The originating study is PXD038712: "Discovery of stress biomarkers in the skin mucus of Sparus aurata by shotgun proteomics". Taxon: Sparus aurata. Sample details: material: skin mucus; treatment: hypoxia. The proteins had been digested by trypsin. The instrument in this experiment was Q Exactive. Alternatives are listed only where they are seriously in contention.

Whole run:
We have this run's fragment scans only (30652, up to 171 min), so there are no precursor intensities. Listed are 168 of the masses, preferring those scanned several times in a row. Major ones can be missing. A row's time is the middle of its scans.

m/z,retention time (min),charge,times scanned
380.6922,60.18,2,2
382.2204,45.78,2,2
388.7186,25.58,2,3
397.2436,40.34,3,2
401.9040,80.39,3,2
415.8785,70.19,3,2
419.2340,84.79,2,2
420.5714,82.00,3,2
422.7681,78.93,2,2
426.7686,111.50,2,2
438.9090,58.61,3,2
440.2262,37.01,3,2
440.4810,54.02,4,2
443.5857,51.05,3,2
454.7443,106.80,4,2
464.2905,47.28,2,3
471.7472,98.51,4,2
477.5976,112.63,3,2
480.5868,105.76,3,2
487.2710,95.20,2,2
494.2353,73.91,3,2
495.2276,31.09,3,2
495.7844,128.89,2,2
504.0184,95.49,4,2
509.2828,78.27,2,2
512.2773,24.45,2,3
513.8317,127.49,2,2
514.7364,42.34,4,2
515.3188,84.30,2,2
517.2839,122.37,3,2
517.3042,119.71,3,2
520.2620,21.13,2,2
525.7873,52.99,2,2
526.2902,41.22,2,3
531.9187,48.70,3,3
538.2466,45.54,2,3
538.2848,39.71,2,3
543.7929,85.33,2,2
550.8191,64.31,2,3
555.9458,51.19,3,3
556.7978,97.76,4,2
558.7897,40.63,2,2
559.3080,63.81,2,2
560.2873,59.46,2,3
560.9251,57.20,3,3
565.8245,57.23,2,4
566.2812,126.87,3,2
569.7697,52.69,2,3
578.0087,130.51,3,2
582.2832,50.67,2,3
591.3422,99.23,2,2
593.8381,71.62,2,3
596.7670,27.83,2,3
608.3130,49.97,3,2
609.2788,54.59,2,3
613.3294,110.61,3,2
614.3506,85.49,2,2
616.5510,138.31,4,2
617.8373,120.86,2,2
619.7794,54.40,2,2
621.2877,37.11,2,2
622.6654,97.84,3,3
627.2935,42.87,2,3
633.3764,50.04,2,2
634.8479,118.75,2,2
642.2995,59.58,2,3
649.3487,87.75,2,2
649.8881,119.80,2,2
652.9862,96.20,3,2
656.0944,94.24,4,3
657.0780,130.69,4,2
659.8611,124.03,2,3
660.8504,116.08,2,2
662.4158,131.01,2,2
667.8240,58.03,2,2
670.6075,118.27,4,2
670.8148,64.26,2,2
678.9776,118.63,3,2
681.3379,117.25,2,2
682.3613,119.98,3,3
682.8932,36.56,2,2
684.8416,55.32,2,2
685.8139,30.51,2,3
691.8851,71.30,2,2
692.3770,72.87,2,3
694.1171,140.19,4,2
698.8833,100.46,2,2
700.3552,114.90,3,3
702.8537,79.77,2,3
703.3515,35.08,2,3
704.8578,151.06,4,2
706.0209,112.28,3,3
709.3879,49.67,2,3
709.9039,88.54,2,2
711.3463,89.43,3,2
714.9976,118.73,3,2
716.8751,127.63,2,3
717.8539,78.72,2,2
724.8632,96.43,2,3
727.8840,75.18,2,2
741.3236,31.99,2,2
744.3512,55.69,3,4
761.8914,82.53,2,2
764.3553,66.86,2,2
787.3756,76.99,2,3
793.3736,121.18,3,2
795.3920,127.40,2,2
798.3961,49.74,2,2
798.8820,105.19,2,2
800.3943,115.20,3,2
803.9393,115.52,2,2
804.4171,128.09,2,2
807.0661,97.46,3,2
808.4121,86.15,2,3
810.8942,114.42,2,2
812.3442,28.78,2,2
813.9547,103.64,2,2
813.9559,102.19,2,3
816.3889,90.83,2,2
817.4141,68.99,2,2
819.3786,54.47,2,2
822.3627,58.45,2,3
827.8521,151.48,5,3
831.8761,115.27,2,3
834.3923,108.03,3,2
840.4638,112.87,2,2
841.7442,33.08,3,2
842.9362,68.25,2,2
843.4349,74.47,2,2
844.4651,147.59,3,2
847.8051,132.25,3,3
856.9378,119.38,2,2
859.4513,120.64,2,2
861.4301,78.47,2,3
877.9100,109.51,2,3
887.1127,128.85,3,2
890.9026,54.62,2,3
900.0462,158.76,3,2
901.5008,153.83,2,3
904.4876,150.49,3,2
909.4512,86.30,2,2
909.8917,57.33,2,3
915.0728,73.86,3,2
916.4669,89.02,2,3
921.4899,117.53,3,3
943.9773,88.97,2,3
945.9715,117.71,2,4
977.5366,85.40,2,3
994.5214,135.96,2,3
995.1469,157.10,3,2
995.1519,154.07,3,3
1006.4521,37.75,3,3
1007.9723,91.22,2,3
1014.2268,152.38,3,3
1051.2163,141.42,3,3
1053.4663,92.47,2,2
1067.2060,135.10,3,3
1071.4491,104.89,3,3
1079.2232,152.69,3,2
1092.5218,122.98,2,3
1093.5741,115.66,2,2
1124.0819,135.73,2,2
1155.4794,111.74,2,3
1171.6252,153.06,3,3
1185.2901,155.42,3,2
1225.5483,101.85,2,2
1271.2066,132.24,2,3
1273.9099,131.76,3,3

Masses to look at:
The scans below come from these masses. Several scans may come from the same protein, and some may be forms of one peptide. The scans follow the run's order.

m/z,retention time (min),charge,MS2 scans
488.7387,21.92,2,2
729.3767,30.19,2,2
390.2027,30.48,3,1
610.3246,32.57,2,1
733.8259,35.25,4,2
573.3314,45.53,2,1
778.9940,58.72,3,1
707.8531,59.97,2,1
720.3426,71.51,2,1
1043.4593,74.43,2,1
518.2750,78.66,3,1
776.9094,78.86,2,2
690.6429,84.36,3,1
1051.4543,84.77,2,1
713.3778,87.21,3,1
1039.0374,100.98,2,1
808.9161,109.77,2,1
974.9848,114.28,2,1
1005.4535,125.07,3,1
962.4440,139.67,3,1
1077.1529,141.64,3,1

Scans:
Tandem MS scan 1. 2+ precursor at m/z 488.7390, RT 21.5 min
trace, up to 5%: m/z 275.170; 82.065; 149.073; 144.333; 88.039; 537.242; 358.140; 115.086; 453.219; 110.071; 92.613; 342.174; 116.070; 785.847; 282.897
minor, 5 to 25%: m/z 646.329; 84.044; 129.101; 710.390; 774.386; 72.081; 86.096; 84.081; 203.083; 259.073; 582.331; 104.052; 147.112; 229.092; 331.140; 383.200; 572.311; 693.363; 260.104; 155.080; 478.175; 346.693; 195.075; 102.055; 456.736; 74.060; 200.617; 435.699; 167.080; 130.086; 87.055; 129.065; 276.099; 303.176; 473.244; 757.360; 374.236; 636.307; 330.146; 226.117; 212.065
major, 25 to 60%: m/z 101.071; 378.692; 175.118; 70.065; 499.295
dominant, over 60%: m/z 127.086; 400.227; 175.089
Likeliest peptide: AMQM[Oxidation]VPQR
Certainty: near certain
From: Actinin alpha 4 (ACTN4, A0A671WKF9)
Annotation: 70.065 imm(P) | 72.081 imm(V) | 84.044 imm(Q-NH3) | 101.071 imm(Q) | 104.052 imm(M) | 175.089 a_2 | 175.118 y_1 | 203.083 b_2 | 226.117 internal PQ | 260.104 internal MQ | 276.099 internal QM[Oxidation] | 303.176 y_2 | 331.140 b_3 | 383.200 y_3-NH3 | 400.227 y_3 | 453.219 y_7++ | 456.736 p-CH4SO++ | 478.175 b_4 | 499.295 y_4 | 582.331 y_5-CH4SO | 646.329 y_5 | 710.390 y_6-CH4SO | 757.360 y_6-NH3 | 774.386 y_6

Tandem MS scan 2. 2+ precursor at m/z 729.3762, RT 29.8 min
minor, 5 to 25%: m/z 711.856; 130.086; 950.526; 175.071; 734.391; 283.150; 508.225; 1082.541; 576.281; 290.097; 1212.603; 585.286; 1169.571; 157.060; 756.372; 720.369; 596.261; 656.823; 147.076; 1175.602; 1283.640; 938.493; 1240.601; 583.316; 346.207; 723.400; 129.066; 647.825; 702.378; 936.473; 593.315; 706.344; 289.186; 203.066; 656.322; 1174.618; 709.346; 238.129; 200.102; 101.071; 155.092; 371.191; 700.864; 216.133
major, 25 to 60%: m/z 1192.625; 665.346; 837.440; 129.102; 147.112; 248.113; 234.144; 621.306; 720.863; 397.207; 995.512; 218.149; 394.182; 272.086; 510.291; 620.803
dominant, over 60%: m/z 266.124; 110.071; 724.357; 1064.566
Likeliest peptide: QASATMTALPHTTK
Certainty: toss-up
Other candidates: MAC[Carbamidomethyl]FFRRSIAAK, long shot
From: Complement C3-like (LOC115582857, A0A671YR33), if the peptide is right
Annotation for the first candidate: 101.071 a_1 | 110.071 imm(H) | 129.102 y_1-H2O | 130.086 y_1-NH3 | 147.112 y_1 | 200.102 b_2 | 583.316 y_5 | 621.306 y_12-NH3++ | 656.322 b_13++ | 656.823 y_13-NH3++ | 665.346 y_13++ | 720.369 p-H2O++ | 720.863 p-NH3++
Likely interfering peptide: SSDSSGSQNVLYSK/2 at m/z 729.84, with 175.071 b_2 | 234.144 y_2 | 290.097 b_3 | 397.207 y_3 | 510.291 y_4 | 723.400 y_6 | 938.493 y_8 | 995.512 y_9 | 1082.541 y_10 | 1169.571 y_11

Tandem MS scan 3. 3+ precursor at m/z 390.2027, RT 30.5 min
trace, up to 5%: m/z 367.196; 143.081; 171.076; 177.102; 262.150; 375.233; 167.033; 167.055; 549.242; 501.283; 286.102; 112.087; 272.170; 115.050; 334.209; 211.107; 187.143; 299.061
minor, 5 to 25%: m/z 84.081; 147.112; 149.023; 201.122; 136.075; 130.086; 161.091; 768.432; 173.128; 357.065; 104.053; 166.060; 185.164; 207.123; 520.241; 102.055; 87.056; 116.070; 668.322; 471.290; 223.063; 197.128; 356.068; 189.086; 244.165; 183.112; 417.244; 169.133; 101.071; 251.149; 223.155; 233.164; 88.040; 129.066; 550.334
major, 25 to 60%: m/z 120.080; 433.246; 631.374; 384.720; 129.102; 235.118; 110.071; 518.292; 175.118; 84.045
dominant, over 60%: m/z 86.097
Likeliest peptide: TSDPHITLER
Certainty: near certain
From: Complement C3-like (LOC115582857, A0A671YR33)
Annotation: 84.045 imm(E-H2O) | 86.097 imm(L/I) | 88.040 imm(D) | 102.055 imm(E) | 110.071 imm(H) | 112.087 imm(R-NH3) | 161.091 a_2 | 171.076 b_2-H2O | 175.118 y_1 | 189.086 b_2 | 207.123 internal PH-CO | 223.155 internal HI-CO | 235.118 internal PH | 251.149 internal HI | 286.102 b_3-H2O | 384.720 y_6++ | 417.244 y_3 | 433.246 y_7++ | 518.292 y_4 | 631.374 y_5 | 768.432 y_6

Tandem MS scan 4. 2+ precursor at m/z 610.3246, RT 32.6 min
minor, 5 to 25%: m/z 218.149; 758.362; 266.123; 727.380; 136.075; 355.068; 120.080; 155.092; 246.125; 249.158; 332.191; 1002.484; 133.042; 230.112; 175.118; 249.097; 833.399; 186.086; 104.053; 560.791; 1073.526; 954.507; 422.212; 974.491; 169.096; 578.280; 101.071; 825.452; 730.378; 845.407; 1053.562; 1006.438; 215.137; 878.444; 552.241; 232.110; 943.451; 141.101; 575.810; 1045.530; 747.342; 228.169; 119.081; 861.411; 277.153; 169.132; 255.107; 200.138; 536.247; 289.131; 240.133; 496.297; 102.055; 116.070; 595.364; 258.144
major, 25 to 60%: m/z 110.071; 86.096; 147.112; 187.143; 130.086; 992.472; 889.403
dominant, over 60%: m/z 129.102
Likeliest peptide: LRETEEMLAK
Certainty: very likely
From: Charged multivesicular body protein 4c-like (chmp4ba, A0A671UQ97)
Annotation: 86.096 imm(L/I) | 102.055 imm(E) | 104.053 imm(M) | 129.102 y_1-H2O | 130.086 y_1-NH3 | 147.112 y_1 | 200.138 y_2-H2O | 218.149 y_2 | 758.362 b_6 | 861.411 a_7 | 889.403 b_7 | 974.491 a_8 | 1002.484 b_8 | 1045.530 a_9 | 1073.526 b_9

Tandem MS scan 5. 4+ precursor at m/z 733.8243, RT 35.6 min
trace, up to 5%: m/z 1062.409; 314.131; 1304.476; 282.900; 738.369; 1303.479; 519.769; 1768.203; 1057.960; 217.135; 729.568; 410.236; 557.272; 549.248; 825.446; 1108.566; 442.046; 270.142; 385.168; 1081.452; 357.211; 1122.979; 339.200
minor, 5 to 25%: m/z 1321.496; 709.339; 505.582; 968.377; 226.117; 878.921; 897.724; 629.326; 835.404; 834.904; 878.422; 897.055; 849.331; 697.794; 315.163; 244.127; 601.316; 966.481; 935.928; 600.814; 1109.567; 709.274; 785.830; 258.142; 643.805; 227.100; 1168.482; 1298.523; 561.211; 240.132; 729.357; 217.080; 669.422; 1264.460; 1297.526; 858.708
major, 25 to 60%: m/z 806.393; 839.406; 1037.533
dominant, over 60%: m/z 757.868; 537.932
Likeliest peptide: TDDKDDGEKSDDNLVVDVSNEDPASPR
Certainty: toss-up
From: Transducin-like enhancer protein 4 (LOC115581522, A0A671XRK3), if the peptide is right
Annotation: 217.080 b_2 | 709.274 b_13-H2O++ | 729.357 y_20+++ | 729.568 p-NH3++++ | 806.393 y_15++ | 858.708 b_24+++ | 1081.452 b_20++ | 1303.479 b_12-H2O | 1304.476 b_12-NH3 | 1321.496 b_12

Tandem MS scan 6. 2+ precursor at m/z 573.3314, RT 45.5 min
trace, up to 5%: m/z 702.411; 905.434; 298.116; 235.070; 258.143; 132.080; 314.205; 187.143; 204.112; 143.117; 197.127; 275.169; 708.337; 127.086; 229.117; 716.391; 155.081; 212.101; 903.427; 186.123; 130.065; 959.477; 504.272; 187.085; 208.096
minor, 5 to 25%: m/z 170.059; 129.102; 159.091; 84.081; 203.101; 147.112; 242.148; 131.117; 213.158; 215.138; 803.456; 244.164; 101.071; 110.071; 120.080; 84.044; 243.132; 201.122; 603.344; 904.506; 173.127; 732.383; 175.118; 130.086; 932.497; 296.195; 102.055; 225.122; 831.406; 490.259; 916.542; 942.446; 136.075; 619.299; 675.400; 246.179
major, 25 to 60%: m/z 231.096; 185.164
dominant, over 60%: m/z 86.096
Likeliest peptide: LQTQGLGTSLK
Certainty: very likely
From: ERO1-like protein alpha (ERO1A, A0A671VV98)
Annotation: 84.044 imm(Q-NH3) | 84.081 imm(K-NH3) | 86.096 imm(L/I) | 101.071 imm(Q) | 129.102 y_1-H2O | 130.086 y_1-NH3 | 147.112 y_1 | 225.122 b_2-NH3 | 242.148 b_2 | 675.400 y_7 | 803.456 y_8 | 904.506 y_9

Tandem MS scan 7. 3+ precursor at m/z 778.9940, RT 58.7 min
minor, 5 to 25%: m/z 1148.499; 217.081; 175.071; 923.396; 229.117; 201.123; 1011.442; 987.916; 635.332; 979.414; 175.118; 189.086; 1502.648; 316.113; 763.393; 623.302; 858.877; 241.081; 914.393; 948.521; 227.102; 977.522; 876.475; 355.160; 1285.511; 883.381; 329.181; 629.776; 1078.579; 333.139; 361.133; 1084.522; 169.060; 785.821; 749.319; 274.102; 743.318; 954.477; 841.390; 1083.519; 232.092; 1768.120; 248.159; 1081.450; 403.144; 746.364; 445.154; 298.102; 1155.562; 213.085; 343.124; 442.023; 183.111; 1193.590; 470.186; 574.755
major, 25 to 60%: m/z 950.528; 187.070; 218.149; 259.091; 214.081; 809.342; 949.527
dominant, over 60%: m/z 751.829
Likeliest peptide: SSGEEEVDPEQHQEMFEEAK
Certainty: near certain
From: LRR binding FLII interacting protein 1 (LRRFIP1, A0A671VB21)
Annotation: 169.060 internal GE-H2O | 175.071 b_2 | 187.070 internal GE | 201.123 y_2-NH3 | 213.085 internal DP | 214.081 b_3-H2O | 218.149 y_2 | 227.102 internal PE | 229.117 internal EV | 232.092 b_3 | 241.081 internal EE-H2O | 259.091 internal EE | 274.102 internal SGE | 298.102 internal GEE-H2O | 316.113 internal GEE | 329.181 y_3-H2O | 333.139 a_4 | 343.124 b_4-H2O | 355.160 internal PEQ | 361.133 b_4 | 403.144 internal SGEE | 445.154 internal GEEE | 470.186 internal DPEQ | 574.755 y_9++ | 623.302 y_5 | 629.776 y_10-H2O++ | 743.318 y_12-NH3++ | 749.319 internal PEQHQE | 751.829 y_12++ | 809.342 y_13++ | 858.877 y_14++ | 883.381 y_7 | 914.393 y_15-H2O++ | 923.396 y_15++ | 987.916 y_16++ | 1011.442 y_8 | 1148.499 y_9 | 1502.648 y_12
Likely interfering peptide: SEFDTTLQGTAASTK/2 at m/z 778.88, with 217.081 b_2 | 248.159 y_2 | 635.332 y_7 | 763.393 y_8 | 876.475 y_9 | 977.522 y_10 | 1193.590 y_12

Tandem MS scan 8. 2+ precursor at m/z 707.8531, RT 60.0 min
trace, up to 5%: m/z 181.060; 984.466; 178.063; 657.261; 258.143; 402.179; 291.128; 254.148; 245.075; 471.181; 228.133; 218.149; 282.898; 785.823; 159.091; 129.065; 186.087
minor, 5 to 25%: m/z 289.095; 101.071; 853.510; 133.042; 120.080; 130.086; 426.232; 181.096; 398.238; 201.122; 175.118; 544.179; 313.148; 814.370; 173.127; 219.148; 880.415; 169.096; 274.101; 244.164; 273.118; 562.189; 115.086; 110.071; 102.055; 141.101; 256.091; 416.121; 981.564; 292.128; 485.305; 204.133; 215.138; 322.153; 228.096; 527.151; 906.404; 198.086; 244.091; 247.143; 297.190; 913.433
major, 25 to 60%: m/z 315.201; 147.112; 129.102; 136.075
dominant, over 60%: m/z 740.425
Likeliest peptide: DGTC[Carbamidomethyl]QIPSAGLPAK
Certainty: near certain
From: Interleukin enhancer binding factor 3a (LOC115585485, A0A671XQJ5)
Annotation: 101.071 imm(Q) | 129.065 internal AG | 129.102 y_1-H2O | 130.086 y_1-NH3 | 133.042 imm(C(cam)) | 141.101 internal PA-CO | 147.112 y_1 | 169.096 internal PA | 201.122 y_2-NH3 | 218.149 y_2 | 256.091 b_3-H2O | 274.101 b_3 | 289.095 internal C[Carbamidomethyl]Q | 297.190 y_3-H2O | 313.148 internal PSAG | 315.201 y_3 | 402.179 internal C[Carbamidomethyl]QI | 416.121 b_4-H2O | 426.232 internal QIPS | 485.305 y_5 | 544.179 b_5-H2O | 562.189 b_5 | 657.261 b_6-H2O | 740.425 y_8 | 853.510 y_9 | 981.564 y_10

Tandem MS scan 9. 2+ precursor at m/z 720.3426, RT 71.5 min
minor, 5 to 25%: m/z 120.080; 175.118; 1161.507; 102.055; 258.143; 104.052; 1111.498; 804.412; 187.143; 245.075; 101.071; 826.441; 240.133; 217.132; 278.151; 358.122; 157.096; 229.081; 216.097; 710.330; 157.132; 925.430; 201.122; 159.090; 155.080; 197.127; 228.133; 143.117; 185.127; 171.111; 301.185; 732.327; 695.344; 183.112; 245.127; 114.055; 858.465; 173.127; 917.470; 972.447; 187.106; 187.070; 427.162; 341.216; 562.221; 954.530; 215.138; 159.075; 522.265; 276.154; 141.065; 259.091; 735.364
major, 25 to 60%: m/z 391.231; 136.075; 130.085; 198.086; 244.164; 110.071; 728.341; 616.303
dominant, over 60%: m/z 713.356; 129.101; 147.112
Likeliest peptide: ASGLGEGDYQAFPK
Certainty: near certain
From: Non-lysosomal glucosylceramidase (GBA2, A0A671TVL2)
Annotation: 101.071 imm(Q) | 102.055 imm(E) | 120.080 imm(F) | 129.101 y_1-H2O | 130.085 y_1-NH3 | 136.075 imm(Y) | 141.065 b_2-H2O | 147.112 y_1 | 159.075 b_2 | 198.086 b_3-H2O | 216.097 b_3 | 228.133 internal GLG | 240.133 internal SGL-H2O | 244.164 y_2 | 258.143 internal SGL | 391.231 y_3 | 925.430 y_8 | 1111.498 y_10

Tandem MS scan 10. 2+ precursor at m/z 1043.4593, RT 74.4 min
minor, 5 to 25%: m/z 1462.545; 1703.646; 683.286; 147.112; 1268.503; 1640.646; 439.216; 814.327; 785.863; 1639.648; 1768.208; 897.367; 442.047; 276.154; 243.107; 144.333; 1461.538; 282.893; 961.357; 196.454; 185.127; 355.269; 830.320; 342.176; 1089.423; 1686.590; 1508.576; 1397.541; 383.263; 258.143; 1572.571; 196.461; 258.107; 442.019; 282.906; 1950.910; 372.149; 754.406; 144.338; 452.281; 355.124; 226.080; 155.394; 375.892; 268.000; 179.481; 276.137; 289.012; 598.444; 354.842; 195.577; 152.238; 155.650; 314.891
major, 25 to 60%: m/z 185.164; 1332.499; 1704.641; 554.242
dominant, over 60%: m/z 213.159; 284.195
Likeliest peptide: VLAVNQENEQMM[Oxidation]EDYEK
Certainty: toss-up
Other candidates: VLAVNQENEQM[Oxidation]MEDYEK, toss-up
From: Actinin alpha 4 (ACTN4, A0A671WKF9)
Annotation for the first candidate: 147.112 y_1 | 185.127 internal LA | 185.164 a_2 | 213.159 b_2 | 243.107 internal NQ | 258.107 internal QE | 258.143 y_2-H2O | 276.154 y_2 | 284.195 b_3 | 342.176 internal VNQ | 355.269 a_4 | 372.149 internal NQE | 383.263 b_4 | 439.216 y_3 | 554.242 y_4 | 683.286 y_5 | 754.406 b_7 | 830.320 y_6 | 897.367 y_7-CH4SO | 961.357 y_7 | 1089.423 y_8 | 1268.503 y_10-CH4SO | 1332.499 y_10 | 1397.541 y_11-CH4SO | 1461.538 y_11 | 1462.545 y_11 iso1 | 1572.571 y_12-NH3 | 1639.648 y_13-CH4SO | 1640.646 y_13-CH4SO iso1 | 1703.646 y_13 | 1704.641 y_13 iso1

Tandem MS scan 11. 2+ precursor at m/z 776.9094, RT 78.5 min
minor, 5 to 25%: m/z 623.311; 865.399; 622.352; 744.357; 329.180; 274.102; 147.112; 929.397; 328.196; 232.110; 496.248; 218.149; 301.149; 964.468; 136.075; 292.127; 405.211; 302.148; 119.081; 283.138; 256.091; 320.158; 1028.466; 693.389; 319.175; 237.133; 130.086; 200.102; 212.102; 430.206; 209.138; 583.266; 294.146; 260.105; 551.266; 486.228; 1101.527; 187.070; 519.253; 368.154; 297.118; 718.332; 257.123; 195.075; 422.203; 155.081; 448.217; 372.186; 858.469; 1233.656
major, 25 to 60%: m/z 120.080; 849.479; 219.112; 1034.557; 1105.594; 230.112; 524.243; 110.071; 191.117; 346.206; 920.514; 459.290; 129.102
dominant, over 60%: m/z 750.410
Likeliest peptide: FATQANAVGAYIQAK
Certainty: near certain
From: Actinin alpha 4 (ACTN4, A0A671WKF9)
Annotation: 120.080 imm(F) | 129.102 y_1-H2O | 130.086 y_1-NH3 | 136.075 imm(Y) | 147.112 y_1 | 191.117 a_2 | 200.102 internal QA | 212.102 internal TQ-H2O | 218.149 y_2 | 219.112 b_2 | 230.112 internal TQ | 257.123 internal ANA | 283.138 internal ATQ-H2O | 292.127 internal GAY | 301.149 internal ATQ | 302.148 b_3-H2O | 320.158 b_3 | 328.196 y_3-H2O | 329.180 y_3-NH3 | 346.206 y_3 | 372.186 internal ATQA | 405.211 internal YIQ | 430.206 b_4-H2O | 448.217 b_4 | 459.290 y_4 | 519.253 b_5 | 622.352 y_5 | 693.389 y_6 | 750.410 y_7 | 849.479 y_8 | 920.514 y_9 | 1034.557 y_10 | 1105.594 y_11 | 1233.656 y_12

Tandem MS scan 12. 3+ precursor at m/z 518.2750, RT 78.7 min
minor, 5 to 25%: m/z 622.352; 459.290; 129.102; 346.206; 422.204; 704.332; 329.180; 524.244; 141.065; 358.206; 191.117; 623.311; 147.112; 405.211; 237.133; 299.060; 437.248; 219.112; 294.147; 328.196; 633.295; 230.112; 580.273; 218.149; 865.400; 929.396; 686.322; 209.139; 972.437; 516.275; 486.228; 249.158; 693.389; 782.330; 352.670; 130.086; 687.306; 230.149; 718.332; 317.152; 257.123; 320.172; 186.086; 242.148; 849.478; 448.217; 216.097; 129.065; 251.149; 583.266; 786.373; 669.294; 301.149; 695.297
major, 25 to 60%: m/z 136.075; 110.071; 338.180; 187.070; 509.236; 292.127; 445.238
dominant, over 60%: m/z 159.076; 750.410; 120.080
Same neutral mass as scan 11, in a different charge state and at about the same time. Shared peaks include scan 11's y_1, y_2, y_3, y_4, y_5, y_6, y_7 and y_8.
Likeliest peptide: FATQANAVGAYIQAK
Certainty: near certain
From: Actinin alpha 4 (ACTN4, A0A671WKF9)
Annotation: 120.080 imm(F) | 129.102 y_1-H2O | 130.086 y_1-NH3 | 136.075 imm(Y) | 147.112 y_1 | 191.117 a_2 | 218.149 y_2 | 219.112 b_2 | 230.149 y_4++ | 257.123 internal ANA | 292.127 internal GAY | 301.149 internal ATQ | 328.196 y_3-H2O | 329.180 y_3-NH3 | 346.206 y_3 | 405.211 internal YIQ | 448.217 b_4 | 459.290 y_4 | 622.352 y_5 | 633.295 b_6 | 686.322 b_7-H2O | 687.306 b_7-NH3 | 693.389 y_6 | 704.332 b_7 | 750.410 y_7 | 786.373 b_8-NH3 | 849.478 y_8
Likely interfering peptide: DASLHVFSDASGAM[Oxidation]K/3 at m/z 517.91, with 187.070 b_2 | 294.147 y_2 | 422.204 y_4 | 509.236 y_5 | 524.244 b_5 | 580.273 y_6 | 623.311 b_6 | 695.297 y_7 | 782.330 y_8 | 929.396 y_9 | 972.437 b_9

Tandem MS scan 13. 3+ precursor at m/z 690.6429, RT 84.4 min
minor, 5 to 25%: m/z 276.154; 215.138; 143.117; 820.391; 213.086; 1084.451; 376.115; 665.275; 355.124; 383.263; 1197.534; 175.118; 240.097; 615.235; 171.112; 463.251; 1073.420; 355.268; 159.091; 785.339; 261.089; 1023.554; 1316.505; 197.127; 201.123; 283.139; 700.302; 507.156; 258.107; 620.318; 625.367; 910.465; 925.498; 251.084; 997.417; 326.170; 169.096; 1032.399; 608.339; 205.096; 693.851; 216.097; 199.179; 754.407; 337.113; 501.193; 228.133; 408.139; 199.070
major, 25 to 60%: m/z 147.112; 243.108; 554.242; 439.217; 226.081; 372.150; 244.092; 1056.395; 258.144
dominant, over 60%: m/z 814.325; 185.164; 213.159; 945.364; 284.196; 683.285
Likeliest peptide: VLAVNQENEQMMEDYEK
Certainty: near certain
From: Actinin alpha 4 (ACTN4, A0A671WKF9)
Annotation: 143.117 internal AV-CO | 147.112 y_1 | 171.112 internal AV | 185.164 a_2 | 213.159 b_2 | 216.097 internal EN-CO | 226.081 internal EN-H2O | 240.097 internal QE-H2O | 243.108 internal NQ | 244.092 internal EN | 258.107 internal QE | 258.144 y_2-H2O | 261.089 internal ME | 276.154 y_2 | 284.196 b_3 | 355.268 a_4 | 372.150 internal NQE | 376.115 internal MED | 383.263 b_4 | 408.139 internal EDY | 439.217 y_3 | 501.193 internal QENE | 507.156 internal MMED | 554.242 y_4 | 608.339 b_6-NH3 | 625.367 b_6 | 665.275 y_5-H2O | 683.285 y_5 | 754.407 b_7 | 814.325 y_6 | 945.364 y_7 | 1056.395 y_8-NH3 | 1073.420 y_8 | 1316.505 y_10

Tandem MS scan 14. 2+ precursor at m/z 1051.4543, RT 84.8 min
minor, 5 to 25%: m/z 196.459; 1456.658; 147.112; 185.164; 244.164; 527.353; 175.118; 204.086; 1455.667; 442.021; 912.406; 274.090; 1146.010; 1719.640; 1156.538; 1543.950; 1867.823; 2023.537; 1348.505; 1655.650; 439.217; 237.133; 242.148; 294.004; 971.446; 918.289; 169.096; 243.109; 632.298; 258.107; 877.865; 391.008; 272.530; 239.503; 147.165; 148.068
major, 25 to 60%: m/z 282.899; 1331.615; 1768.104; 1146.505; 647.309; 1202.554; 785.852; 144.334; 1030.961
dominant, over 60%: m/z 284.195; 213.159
Relative to scan 13, this peptide measures about 31.99 Da heavier. Shared peaks include that scan's b_2, b_3, y_1 and y_3. Moved by the same mass: that scan's y_10 to 1348.505.
Likeliest peptide: VLAVNQENEQM[Oxidation]M[Oxidation]EDYEK
Certainty: very likely
From: Actinin alpha 4 (ACTN4, A0A671WKF9)
Annotation: 147.112 y_1 | 185.164 a_2 | 213.159 b_2 | 284.195 b_3 | 439.217 y_3 | 1348.505 y_10 | 1655.650 y_13-CH4SO | 1719.640 y_13

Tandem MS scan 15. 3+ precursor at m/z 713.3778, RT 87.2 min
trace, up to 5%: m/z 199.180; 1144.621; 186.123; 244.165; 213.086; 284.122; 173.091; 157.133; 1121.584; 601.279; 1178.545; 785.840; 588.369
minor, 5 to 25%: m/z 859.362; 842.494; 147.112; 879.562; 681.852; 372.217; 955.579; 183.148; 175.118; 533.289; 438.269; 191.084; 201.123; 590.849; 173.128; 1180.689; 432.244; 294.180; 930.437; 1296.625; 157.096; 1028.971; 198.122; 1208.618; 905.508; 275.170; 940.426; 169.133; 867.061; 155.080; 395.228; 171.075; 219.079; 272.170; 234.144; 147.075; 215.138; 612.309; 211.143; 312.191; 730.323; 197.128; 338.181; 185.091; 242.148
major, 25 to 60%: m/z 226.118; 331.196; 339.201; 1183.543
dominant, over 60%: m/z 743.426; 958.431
Likeliest peptide: KVEEDEEVPQLVPITTPSK
Certainty: near certain
From: Ribosomal L1 domain-containing protein 1 (rsl1d1, A0A671V373)
Annotation: 147.112 y_1 | 157.096 y_3-H2O++ | 169.133 internal VP-CO | 185.091 internal PS | 197.128 internal VP | 198.122 internal PQ-CO | 211.143 b_2-NH3 | 215.138 internal IT | 226.118 internal PQ | 234.144 y_2 | 242.148 internal QL | 294.180 internal PIT-H2O | 312.191 internal PIT | 331.196 y_3 | 339.201 b_3-H2O | 372.217 y_7++ | 432.244 y_4 | 438.269 internal VPQL | 533.289 y_5 | 590.849 y_11++ | 601.279 b_5 | 730.323 b_6 | 743.426 y_7 | 842.494 y_8 | 859.362 b_7 | 930.437 a_8 | 940.426 b_8-H2O | 955.579 y_9 | 958.431 b_8 | 1180.689 y_11 | 1183.543 b_10 | 1296.625 b_11

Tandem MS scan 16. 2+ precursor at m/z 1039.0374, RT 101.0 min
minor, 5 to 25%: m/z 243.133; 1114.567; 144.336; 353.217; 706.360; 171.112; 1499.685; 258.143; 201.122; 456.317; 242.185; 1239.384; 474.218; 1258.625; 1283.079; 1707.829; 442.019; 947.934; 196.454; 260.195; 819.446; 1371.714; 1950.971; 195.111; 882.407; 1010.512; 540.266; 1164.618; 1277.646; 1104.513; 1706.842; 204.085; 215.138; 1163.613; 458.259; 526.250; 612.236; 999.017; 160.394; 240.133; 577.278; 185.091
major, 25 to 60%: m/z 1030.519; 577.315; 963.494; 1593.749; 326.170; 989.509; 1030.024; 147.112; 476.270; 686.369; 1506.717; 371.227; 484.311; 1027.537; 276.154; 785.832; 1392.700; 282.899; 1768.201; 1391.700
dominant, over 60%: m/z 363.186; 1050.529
Likeliest peptide: KLELSDNNLSGSLETLSEK
Certainty: near certain
From: Acidic leucine-rich nuclear phosphoprotein 32 family member (ANP32E, A0A671UMS9)
Annotation: 147.112 y_1 | 201.122 internal LS | 215.138 internal TL | 242.185 b_2 | 243.133 internal LE | 258.143 y_2-H2O | 276.154 y_2 | 353.217 b_3-H2O | 363.186 y_3 | 371.227 b_3 | 456.317 a_4 | 458.259 y_4-H2O | 476.270 y_4 | 484.311 b_4 | 577.315 y_5 | 686.369 b_6 | 706.360 y_6 | 819.446 y_7 | 963.494 y_9 | 1010.512 b_9-NH3 | 1027.537 b_9 | 1030.024 p-H2O++ | 1030.519 p-NH3++ | 1050.529 y_10 | 1114.567 b_10 | 1163.613 y_11 | 1164.618 y_11 iso1 | 1258.625 b_12 | 1277.646 y_12 | 1371.714 b_13 | 1391.700 y_13 | 1392.700 y_13 iso1 | 1506.717 y_14 | 1593.749 y_15 | 1706.842 y_16

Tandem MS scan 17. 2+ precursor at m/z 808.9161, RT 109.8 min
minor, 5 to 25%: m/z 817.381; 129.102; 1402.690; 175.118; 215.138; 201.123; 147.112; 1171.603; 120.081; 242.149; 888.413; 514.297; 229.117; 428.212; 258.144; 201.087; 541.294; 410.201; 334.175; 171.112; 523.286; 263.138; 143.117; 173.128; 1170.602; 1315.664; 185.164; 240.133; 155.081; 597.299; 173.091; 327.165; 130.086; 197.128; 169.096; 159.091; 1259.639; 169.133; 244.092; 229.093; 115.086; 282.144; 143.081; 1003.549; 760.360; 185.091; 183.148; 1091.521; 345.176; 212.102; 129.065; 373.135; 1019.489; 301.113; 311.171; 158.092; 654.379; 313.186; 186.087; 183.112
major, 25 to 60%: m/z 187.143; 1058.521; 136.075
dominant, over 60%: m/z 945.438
Likeliest peptide: TLSGSLLGAGYTSSFR
Certainty: near certain
From: UPAR/Ly6 domain-containing protein (A0A671WYM5)
Annotation: 120.081 imm(F) | 129.065 internal GA | 136.075 imm(Y) | 143.117 internal LG-CO | 158.092 y_1-NH3 | 171.112 internal LG | 173.128 internal LS-CO | 175.118 y_1 | 183.112 internal LS-H2O | 186.087 internal GAG | 187.143 a_2 | 197.128 b_2-H2O | 201.123 internal LS | 215.138 b_2 | 240.133 internal LSG-H2O | 242.149 internal LGA | 258.144 internal LSG | 345.176 internal LSGS | 428.212 b_5-H2O | 541.294 b_6-H2O | 597.299 y_5 | 654.379 b_7-H2O | 760.360 y_6 | 817.381 y_7 | 888.413 y_8 | 945.438 y_9 | 1058.521 y_10 | 1171.603 y_11 | 1315.664 y_13 | 1402.690 y_14

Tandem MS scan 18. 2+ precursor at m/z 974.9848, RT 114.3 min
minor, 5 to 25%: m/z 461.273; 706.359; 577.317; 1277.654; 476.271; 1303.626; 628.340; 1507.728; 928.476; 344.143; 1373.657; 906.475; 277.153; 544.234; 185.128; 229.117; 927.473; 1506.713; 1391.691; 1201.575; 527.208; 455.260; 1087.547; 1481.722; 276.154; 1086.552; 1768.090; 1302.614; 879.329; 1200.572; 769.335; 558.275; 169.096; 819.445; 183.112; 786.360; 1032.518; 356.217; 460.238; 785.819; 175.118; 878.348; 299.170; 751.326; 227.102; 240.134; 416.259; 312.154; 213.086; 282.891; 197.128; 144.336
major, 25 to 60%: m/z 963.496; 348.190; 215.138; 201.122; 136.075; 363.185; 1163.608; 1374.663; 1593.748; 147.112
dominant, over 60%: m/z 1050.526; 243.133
Compared with scan 16, the neutral mass is about 128.11 Da lighter. Recurring here: that scan's y_7, y_9, y_10, y_11, y_12, y_13, y_14 and y_15. Shifted by that mass: that scan's b_6 to 558.275 (b_5 here).
Likeliest peptide: LELSDNNLSGSLETLSEK
Certainty: near certain
From: Acidic leucine-rich nuclear phosphoprotein 32 family member (ANP32E, A0A671UMS9)
Annotation: 147.112 y_1 | 183.112 internal LS-H2O | 201.122 internal LS | 215.138 a_2 | 243.133 b_2 | 276.154 y_2 | 356.217 b_3 | 363.185 y_3 | 476.271 y_4 | 558.275 b_5 | 577.317 y_5 | 706.359 y_6 | 769.335 b_7-NH3 | 786.360 b_7 | 819.445 y_7 | 906.475 y_8 | 963.496 y_9 | 1032.518 y_10-H2O | 1050.526 y_10 | 1163.608 y_11 | 1277.654 y_12 | 1374.663 y_13-NH3 | 1391.691 y_13 | 1506.713 y_14 | 1507.728 y_14 iso1 | 1593.748 y_15

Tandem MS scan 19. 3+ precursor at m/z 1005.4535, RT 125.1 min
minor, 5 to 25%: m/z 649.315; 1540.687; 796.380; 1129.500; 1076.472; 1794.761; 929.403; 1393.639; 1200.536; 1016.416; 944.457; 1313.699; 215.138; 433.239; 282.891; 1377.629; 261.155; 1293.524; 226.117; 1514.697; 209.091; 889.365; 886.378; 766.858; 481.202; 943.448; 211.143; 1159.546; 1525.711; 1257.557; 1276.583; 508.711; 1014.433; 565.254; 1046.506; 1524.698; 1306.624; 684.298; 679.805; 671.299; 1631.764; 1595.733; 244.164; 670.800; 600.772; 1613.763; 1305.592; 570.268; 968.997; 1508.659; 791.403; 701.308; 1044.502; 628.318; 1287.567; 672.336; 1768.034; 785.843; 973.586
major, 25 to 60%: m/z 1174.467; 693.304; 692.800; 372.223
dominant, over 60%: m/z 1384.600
Likeliest peptide: not identified

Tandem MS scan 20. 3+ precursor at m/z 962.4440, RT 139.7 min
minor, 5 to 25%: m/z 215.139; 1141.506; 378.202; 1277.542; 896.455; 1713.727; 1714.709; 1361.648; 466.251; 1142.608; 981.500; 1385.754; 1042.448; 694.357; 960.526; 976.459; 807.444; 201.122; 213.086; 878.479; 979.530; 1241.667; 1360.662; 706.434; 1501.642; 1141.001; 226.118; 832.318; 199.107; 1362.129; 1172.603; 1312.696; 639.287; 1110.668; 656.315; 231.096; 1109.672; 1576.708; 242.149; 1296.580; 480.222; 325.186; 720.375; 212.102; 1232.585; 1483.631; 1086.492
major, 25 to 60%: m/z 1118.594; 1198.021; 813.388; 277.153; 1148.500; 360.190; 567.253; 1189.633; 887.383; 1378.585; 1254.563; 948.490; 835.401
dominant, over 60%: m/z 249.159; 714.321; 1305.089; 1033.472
Likeliest peptide: YLTLNAQRPDGMFTEDGYVFSSSMR
Certainty: near certain
From: Complement C3-like (LOC115582857, A0A671YR33)
Annotation: 213.086 internal PD | 215.139 internal LT | 231.096 internal TE | 249.159 a_2 | 277.153 b_2 | 360.190 b_3-H2O | 378.202 b_3 | 480.222 y_4 | 567.253 y_5 | 714.321 y_6 | 813.388 y_7 | 960.526 b_8 | 976.459 y_8 | 1033.472 y_9 | 1141.001 y_20++ | 1141.506 y_20++ iso1 | 1148.500 y_10 | 1172.603 b_10 | 1198.021 y_21++ | 1254.563 y_22++ | 1277.542 y_11 | 1296.580 y_23-NH3++ | 1305.089 y_23++ | 1360.662 b_12 | 1378.585 y_12 | 1713.727 y_15

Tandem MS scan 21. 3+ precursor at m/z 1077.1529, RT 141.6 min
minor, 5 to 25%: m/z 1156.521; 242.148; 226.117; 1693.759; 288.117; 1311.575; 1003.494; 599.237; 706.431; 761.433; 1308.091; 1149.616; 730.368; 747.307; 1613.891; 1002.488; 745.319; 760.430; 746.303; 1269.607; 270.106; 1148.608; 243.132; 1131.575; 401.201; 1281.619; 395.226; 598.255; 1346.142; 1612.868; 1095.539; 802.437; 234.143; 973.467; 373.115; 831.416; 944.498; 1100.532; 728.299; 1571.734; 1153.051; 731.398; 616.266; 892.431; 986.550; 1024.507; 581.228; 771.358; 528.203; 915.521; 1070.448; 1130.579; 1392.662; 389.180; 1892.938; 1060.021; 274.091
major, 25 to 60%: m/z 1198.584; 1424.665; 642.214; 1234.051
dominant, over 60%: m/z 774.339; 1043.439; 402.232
Likeliest peptide: not identified

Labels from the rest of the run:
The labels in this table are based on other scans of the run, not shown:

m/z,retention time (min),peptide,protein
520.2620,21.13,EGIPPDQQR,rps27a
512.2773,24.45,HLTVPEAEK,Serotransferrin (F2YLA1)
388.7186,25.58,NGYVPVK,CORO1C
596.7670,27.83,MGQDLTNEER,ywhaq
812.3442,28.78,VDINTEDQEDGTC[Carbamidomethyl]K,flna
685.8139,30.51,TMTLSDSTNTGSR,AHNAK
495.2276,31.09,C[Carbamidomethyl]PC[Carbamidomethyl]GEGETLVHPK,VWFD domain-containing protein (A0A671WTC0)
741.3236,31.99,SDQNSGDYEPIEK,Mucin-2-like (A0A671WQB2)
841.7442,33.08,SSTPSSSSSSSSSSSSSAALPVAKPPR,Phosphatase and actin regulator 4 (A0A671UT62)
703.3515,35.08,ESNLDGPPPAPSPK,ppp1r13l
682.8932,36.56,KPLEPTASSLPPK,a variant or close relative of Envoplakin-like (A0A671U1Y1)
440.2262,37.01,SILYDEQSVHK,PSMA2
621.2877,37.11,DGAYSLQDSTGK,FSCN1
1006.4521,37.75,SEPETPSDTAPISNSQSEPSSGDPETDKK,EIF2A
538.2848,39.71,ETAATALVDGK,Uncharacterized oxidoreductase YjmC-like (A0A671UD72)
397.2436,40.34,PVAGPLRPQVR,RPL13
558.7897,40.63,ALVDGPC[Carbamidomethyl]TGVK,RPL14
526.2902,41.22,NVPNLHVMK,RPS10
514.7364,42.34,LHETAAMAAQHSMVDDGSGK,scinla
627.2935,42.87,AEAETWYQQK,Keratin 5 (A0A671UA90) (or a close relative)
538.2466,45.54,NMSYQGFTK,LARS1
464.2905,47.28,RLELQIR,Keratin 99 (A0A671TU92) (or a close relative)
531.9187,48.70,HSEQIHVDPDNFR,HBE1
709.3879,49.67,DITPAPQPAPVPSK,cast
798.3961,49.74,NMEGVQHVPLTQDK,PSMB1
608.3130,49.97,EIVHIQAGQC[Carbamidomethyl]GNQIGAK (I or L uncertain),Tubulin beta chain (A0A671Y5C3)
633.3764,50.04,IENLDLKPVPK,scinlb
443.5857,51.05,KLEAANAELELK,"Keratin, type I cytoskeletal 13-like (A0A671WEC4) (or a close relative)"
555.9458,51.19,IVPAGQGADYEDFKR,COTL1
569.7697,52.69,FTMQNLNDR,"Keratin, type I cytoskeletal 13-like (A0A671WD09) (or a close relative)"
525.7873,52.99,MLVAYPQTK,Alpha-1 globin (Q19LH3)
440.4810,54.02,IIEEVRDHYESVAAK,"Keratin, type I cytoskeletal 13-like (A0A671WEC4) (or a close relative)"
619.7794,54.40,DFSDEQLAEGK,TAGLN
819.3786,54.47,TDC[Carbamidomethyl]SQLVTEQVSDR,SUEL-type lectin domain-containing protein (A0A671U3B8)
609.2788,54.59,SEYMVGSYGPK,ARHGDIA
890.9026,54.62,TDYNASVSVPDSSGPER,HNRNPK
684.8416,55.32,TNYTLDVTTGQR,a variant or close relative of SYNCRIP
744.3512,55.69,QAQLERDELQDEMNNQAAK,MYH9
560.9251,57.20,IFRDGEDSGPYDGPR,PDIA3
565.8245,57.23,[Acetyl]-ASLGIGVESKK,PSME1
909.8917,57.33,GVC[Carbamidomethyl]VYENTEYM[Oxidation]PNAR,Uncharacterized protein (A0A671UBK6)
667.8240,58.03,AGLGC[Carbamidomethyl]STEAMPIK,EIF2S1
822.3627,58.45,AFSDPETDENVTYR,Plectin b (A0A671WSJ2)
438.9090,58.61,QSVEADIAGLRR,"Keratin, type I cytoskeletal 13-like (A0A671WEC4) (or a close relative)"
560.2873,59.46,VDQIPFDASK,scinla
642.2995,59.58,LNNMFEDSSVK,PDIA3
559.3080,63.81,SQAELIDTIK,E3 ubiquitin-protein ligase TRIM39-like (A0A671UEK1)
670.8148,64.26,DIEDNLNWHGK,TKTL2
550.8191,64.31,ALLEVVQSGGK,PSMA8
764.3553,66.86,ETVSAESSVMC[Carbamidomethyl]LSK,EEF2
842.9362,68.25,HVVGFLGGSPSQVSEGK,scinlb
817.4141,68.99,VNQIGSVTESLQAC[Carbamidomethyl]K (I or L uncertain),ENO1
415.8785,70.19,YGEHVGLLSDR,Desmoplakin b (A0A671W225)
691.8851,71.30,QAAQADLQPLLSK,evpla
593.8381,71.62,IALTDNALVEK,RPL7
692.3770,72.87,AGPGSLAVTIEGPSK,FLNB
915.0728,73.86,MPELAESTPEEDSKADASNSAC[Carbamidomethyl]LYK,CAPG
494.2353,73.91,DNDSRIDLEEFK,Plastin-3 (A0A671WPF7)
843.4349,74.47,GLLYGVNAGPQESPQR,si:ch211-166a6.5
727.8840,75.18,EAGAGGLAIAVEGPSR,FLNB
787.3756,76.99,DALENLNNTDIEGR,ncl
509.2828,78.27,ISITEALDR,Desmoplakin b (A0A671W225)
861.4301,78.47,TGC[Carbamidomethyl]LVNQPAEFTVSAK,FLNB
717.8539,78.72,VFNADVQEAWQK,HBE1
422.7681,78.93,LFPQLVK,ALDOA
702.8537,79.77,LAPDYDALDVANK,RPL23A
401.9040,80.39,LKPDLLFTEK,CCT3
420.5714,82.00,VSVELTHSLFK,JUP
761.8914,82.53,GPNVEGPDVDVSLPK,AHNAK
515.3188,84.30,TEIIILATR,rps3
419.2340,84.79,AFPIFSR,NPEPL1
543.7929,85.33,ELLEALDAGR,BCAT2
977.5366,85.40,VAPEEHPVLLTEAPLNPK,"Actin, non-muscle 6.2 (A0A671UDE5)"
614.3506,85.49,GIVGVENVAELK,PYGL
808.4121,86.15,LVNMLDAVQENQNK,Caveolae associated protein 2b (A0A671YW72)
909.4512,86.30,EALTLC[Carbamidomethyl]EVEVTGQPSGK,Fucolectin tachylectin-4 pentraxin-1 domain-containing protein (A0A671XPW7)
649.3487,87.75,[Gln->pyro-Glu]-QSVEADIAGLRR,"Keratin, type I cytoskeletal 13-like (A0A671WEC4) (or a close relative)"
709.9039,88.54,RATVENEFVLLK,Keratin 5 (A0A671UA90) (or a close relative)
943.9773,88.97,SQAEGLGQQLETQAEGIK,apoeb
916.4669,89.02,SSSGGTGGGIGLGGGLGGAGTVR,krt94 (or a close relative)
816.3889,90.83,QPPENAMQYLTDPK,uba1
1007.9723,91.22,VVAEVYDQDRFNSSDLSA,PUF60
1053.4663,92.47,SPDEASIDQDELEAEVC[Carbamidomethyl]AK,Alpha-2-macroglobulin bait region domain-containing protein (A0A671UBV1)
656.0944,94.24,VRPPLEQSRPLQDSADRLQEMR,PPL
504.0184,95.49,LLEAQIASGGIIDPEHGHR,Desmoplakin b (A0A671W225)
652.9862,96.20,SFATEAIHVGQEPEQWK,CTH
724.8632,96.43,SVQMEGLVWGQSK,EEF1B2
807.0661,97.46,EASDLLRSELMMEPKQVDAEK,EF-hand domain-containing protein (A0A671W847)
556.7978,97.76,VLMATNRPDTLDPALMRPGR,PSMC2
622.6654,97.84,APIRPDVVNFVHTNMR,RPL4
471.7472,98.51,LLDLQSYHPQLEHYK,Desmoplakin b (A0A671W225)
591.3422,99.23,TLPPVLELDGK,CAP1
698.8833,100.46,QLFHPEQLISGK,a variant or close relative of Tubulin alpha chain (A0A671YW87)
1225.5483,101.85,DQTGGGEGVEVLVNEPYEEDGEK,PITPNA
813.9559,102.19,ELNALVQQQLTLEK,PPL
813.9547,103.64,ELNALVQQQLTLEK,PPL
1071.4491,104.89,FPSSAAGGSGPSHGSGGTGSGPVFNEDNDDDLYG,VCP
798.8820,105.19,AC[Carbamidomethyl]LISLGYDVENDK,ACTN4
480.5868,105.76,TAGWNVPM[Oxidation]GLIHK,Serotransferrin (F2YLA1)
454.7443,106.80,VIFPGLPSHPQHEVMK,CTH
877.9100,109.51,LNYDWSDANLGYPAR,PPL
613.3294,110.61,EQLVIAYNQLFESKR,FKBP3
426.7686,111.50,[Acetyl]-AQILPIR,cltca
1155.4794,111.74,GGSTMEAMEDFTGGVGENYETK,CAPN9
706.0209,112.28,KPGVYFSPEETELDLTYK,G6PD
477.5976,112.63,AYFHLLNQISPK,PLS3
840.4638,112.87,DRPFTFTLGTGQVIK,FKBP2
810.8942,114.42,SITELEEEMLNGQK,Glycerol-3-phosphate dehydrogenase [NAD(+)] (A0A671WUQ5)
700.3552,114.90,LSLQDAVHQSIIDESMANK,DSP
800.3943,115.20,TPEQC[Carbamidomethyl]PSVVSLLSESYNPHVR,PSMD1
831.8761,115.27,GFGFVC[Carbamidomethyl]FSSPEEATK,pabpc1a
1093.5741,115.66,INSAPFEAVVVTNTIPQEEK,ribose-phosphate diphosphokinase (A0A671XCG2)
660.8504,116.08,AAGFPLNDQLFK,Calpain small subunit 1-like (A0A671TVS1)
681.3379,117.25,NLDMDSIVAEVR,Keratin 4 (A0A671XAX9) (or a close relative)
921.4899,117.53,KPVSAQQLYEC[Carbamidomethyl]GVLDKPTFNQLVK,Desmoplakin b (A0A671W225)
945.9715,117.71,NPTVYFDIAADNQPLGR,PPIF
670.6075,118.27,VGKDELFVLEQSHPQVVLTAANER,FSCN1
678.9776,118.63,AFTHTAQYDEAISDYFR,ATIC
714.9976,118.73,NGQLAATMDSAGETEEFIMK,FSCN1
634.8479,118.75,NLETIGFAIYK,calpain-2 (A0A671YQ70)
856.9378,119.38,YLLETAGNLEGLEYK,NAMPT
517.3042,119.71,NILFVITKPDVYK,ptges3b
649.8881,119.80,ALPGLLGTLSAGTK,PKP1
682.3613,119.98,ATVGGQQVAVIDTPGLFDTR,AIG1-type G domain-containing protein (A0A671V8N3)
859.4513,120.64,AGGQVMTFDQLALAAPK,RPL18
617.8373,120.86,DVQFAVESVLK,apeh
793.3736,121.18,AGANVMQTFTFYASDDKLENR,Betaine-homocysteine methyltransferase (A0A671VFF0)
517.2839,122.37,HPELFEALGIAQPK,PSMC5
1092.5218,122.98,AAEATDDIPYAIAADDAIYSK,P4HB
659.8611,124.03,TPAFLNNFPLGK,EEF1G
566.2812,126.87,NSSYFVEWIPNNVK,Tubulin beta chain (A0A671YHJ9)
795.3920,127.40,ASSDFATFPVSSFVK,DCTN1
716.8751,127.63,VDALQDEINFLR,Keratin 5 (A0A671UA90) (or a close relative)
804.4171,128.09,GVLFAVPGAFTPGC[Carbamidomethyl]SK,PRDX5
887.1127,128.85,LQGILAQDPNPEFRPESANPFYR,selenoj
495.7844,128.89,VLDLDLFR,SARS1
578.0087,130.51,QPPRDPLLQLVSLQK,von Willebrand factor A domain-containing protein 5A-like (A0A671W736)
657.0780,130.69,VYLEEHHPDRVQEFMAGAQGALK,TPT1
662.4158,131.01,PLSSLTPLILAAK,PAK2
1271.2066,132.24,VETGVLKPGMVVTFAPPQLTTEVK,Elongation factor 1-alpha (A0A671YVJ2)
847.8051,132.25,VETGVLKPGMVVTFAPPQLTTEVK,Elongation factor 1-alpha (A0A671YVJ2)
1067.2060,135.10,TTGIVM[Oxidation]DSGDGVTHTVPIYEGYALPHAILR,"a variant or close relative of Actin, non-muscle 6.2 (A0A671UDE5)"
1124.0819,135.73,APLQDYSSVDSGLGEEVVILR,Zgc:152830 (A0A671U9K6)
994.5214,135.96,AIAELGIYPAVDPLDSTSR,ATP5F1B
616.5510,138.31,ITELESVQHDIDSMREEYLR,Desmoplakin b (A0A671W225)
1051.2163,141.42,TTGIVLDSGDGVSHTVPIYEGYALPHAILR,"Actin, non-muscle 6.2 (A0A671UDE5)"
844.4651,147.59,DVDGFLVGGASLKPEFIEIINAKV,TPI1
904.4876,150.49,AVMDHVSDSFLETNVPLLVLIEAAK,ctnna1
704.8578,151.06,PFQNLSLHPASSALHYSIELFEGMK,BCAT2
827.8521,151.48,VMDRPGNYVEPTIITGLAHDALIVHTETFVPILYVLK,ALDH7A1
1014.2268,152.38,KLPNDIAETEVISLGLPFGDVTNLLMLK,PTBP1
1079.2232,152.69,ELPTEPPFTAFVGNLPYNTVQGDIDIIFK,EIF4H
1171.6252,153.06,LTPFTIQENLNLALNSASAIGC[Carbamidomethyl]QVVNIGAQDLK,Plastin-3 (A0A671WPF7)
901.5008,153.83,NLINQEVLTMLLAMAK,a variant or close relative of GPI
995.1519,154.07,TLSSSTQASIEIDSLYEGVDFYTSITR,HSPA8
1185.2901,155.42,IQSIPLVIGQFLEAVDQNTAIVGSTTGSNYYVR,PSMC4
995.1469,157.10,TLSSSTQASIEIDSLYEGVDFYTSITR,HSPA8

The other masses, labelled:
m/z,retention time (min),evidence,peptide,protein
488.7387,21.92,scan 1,AMQM[Oxidation]VPQR,ACTN4
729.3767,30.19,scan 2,QASATMTALPHTTK (only a guess),"Complement C3-like (A0A671YR33), if the peptide is right"
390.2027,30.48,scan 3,TSDPHITLER,Complement C3-like (A0A671YR33)
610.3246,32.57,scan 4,LRETEEMLAK,chmp4ba
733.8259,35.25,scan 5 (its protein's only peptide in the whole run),TDDKDDGEKSDDNLVVDVSNEDPASPR (uncertain),"Transducin-like enhancer protein 4 (A0A671XRK3), if the peptide is right (rests on one peptide)"
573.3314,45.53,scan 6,LQTQGLGTSLK,ERO1A
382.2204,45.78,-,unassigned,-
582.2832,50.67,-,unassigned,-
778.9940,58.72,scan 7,SSGEEEVDPEQHQEMFEEAK,LRRFIP1
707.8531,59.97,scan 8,DGTC[Carbamidomethyl]QIPSAGLPAK,Interleukin enhancer binding factor 3a (A0A671XQJ5)
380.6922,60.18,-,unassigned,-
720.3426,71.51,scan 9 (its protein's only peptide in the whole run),ASGLGEGDYQAFPK,GBA2 (rests on one peptide)
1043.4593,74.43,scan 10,VLAVNQENEQMM[Oxidation]EDYEK (site uncertain),ACTN4
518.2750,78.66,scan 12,FATQANAVGAYIQAK,ACTN4
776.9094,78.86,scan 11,FATQANAVGAYIQAK,ACTN4
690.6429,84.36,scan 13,VLAVNQENEQMMEDYEK,ACTN4
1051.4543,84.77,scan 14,VLAVNQENEQM[Oxidation]M[Oxidation]EDYEK,ACTN4
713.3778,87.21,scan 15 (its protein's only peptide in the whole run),KVEEDEEVPQLVPITTPSK,rsl1d1 (rests on one peptide)
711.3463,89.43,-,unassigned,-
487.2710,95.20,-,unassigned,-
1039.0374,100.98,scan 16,KLELSDNNLSGSLETLSEK,ANP32E
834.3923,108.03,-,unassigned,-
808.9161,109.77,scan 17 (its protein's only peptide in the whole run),TLSGSLLGAGYTSSFR,UPAR/Ly6 domain-containing protein (A0A671WYM5) (rests on one peptide)
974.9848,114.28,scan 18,LELSDNNLSGSLETLSEK,ANP32E
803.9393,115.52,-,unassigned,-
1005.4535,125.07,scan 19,unassigned,-
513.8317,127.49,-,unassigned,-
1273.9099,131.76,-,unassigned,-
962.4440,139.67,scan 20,YLTLNAQRPDGMFTEDGYVFSSSMR,Complement C3-like (A0A671YR33)
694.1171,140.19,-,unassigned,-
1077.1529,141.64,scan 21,unassigned,-
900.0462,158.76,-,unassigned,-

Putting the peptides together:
- Scans 1, 10, 11, 12, 13 and 14: 3 peptides of Actinin alpha 4 (ACTN4, A0A671WKF9). These scans cover residues 252-268, 594-601 and 622-636 of its 814 residues.
- Scans 3 and 20: 2 peptides of Complement C3-like (LOC115582857, A0A671YR33). These scans cover residues 428-437 and 1099-1123 of its 1654 residues. Scan 2 may belong here too.
- Scans 16 and 18: 2 peptides of Acidic leucine-rich nuclear phosphoprotein 32 family member (ANP32E, A0A671UMS9). These scans cover residues 68-86 of its 250 residues.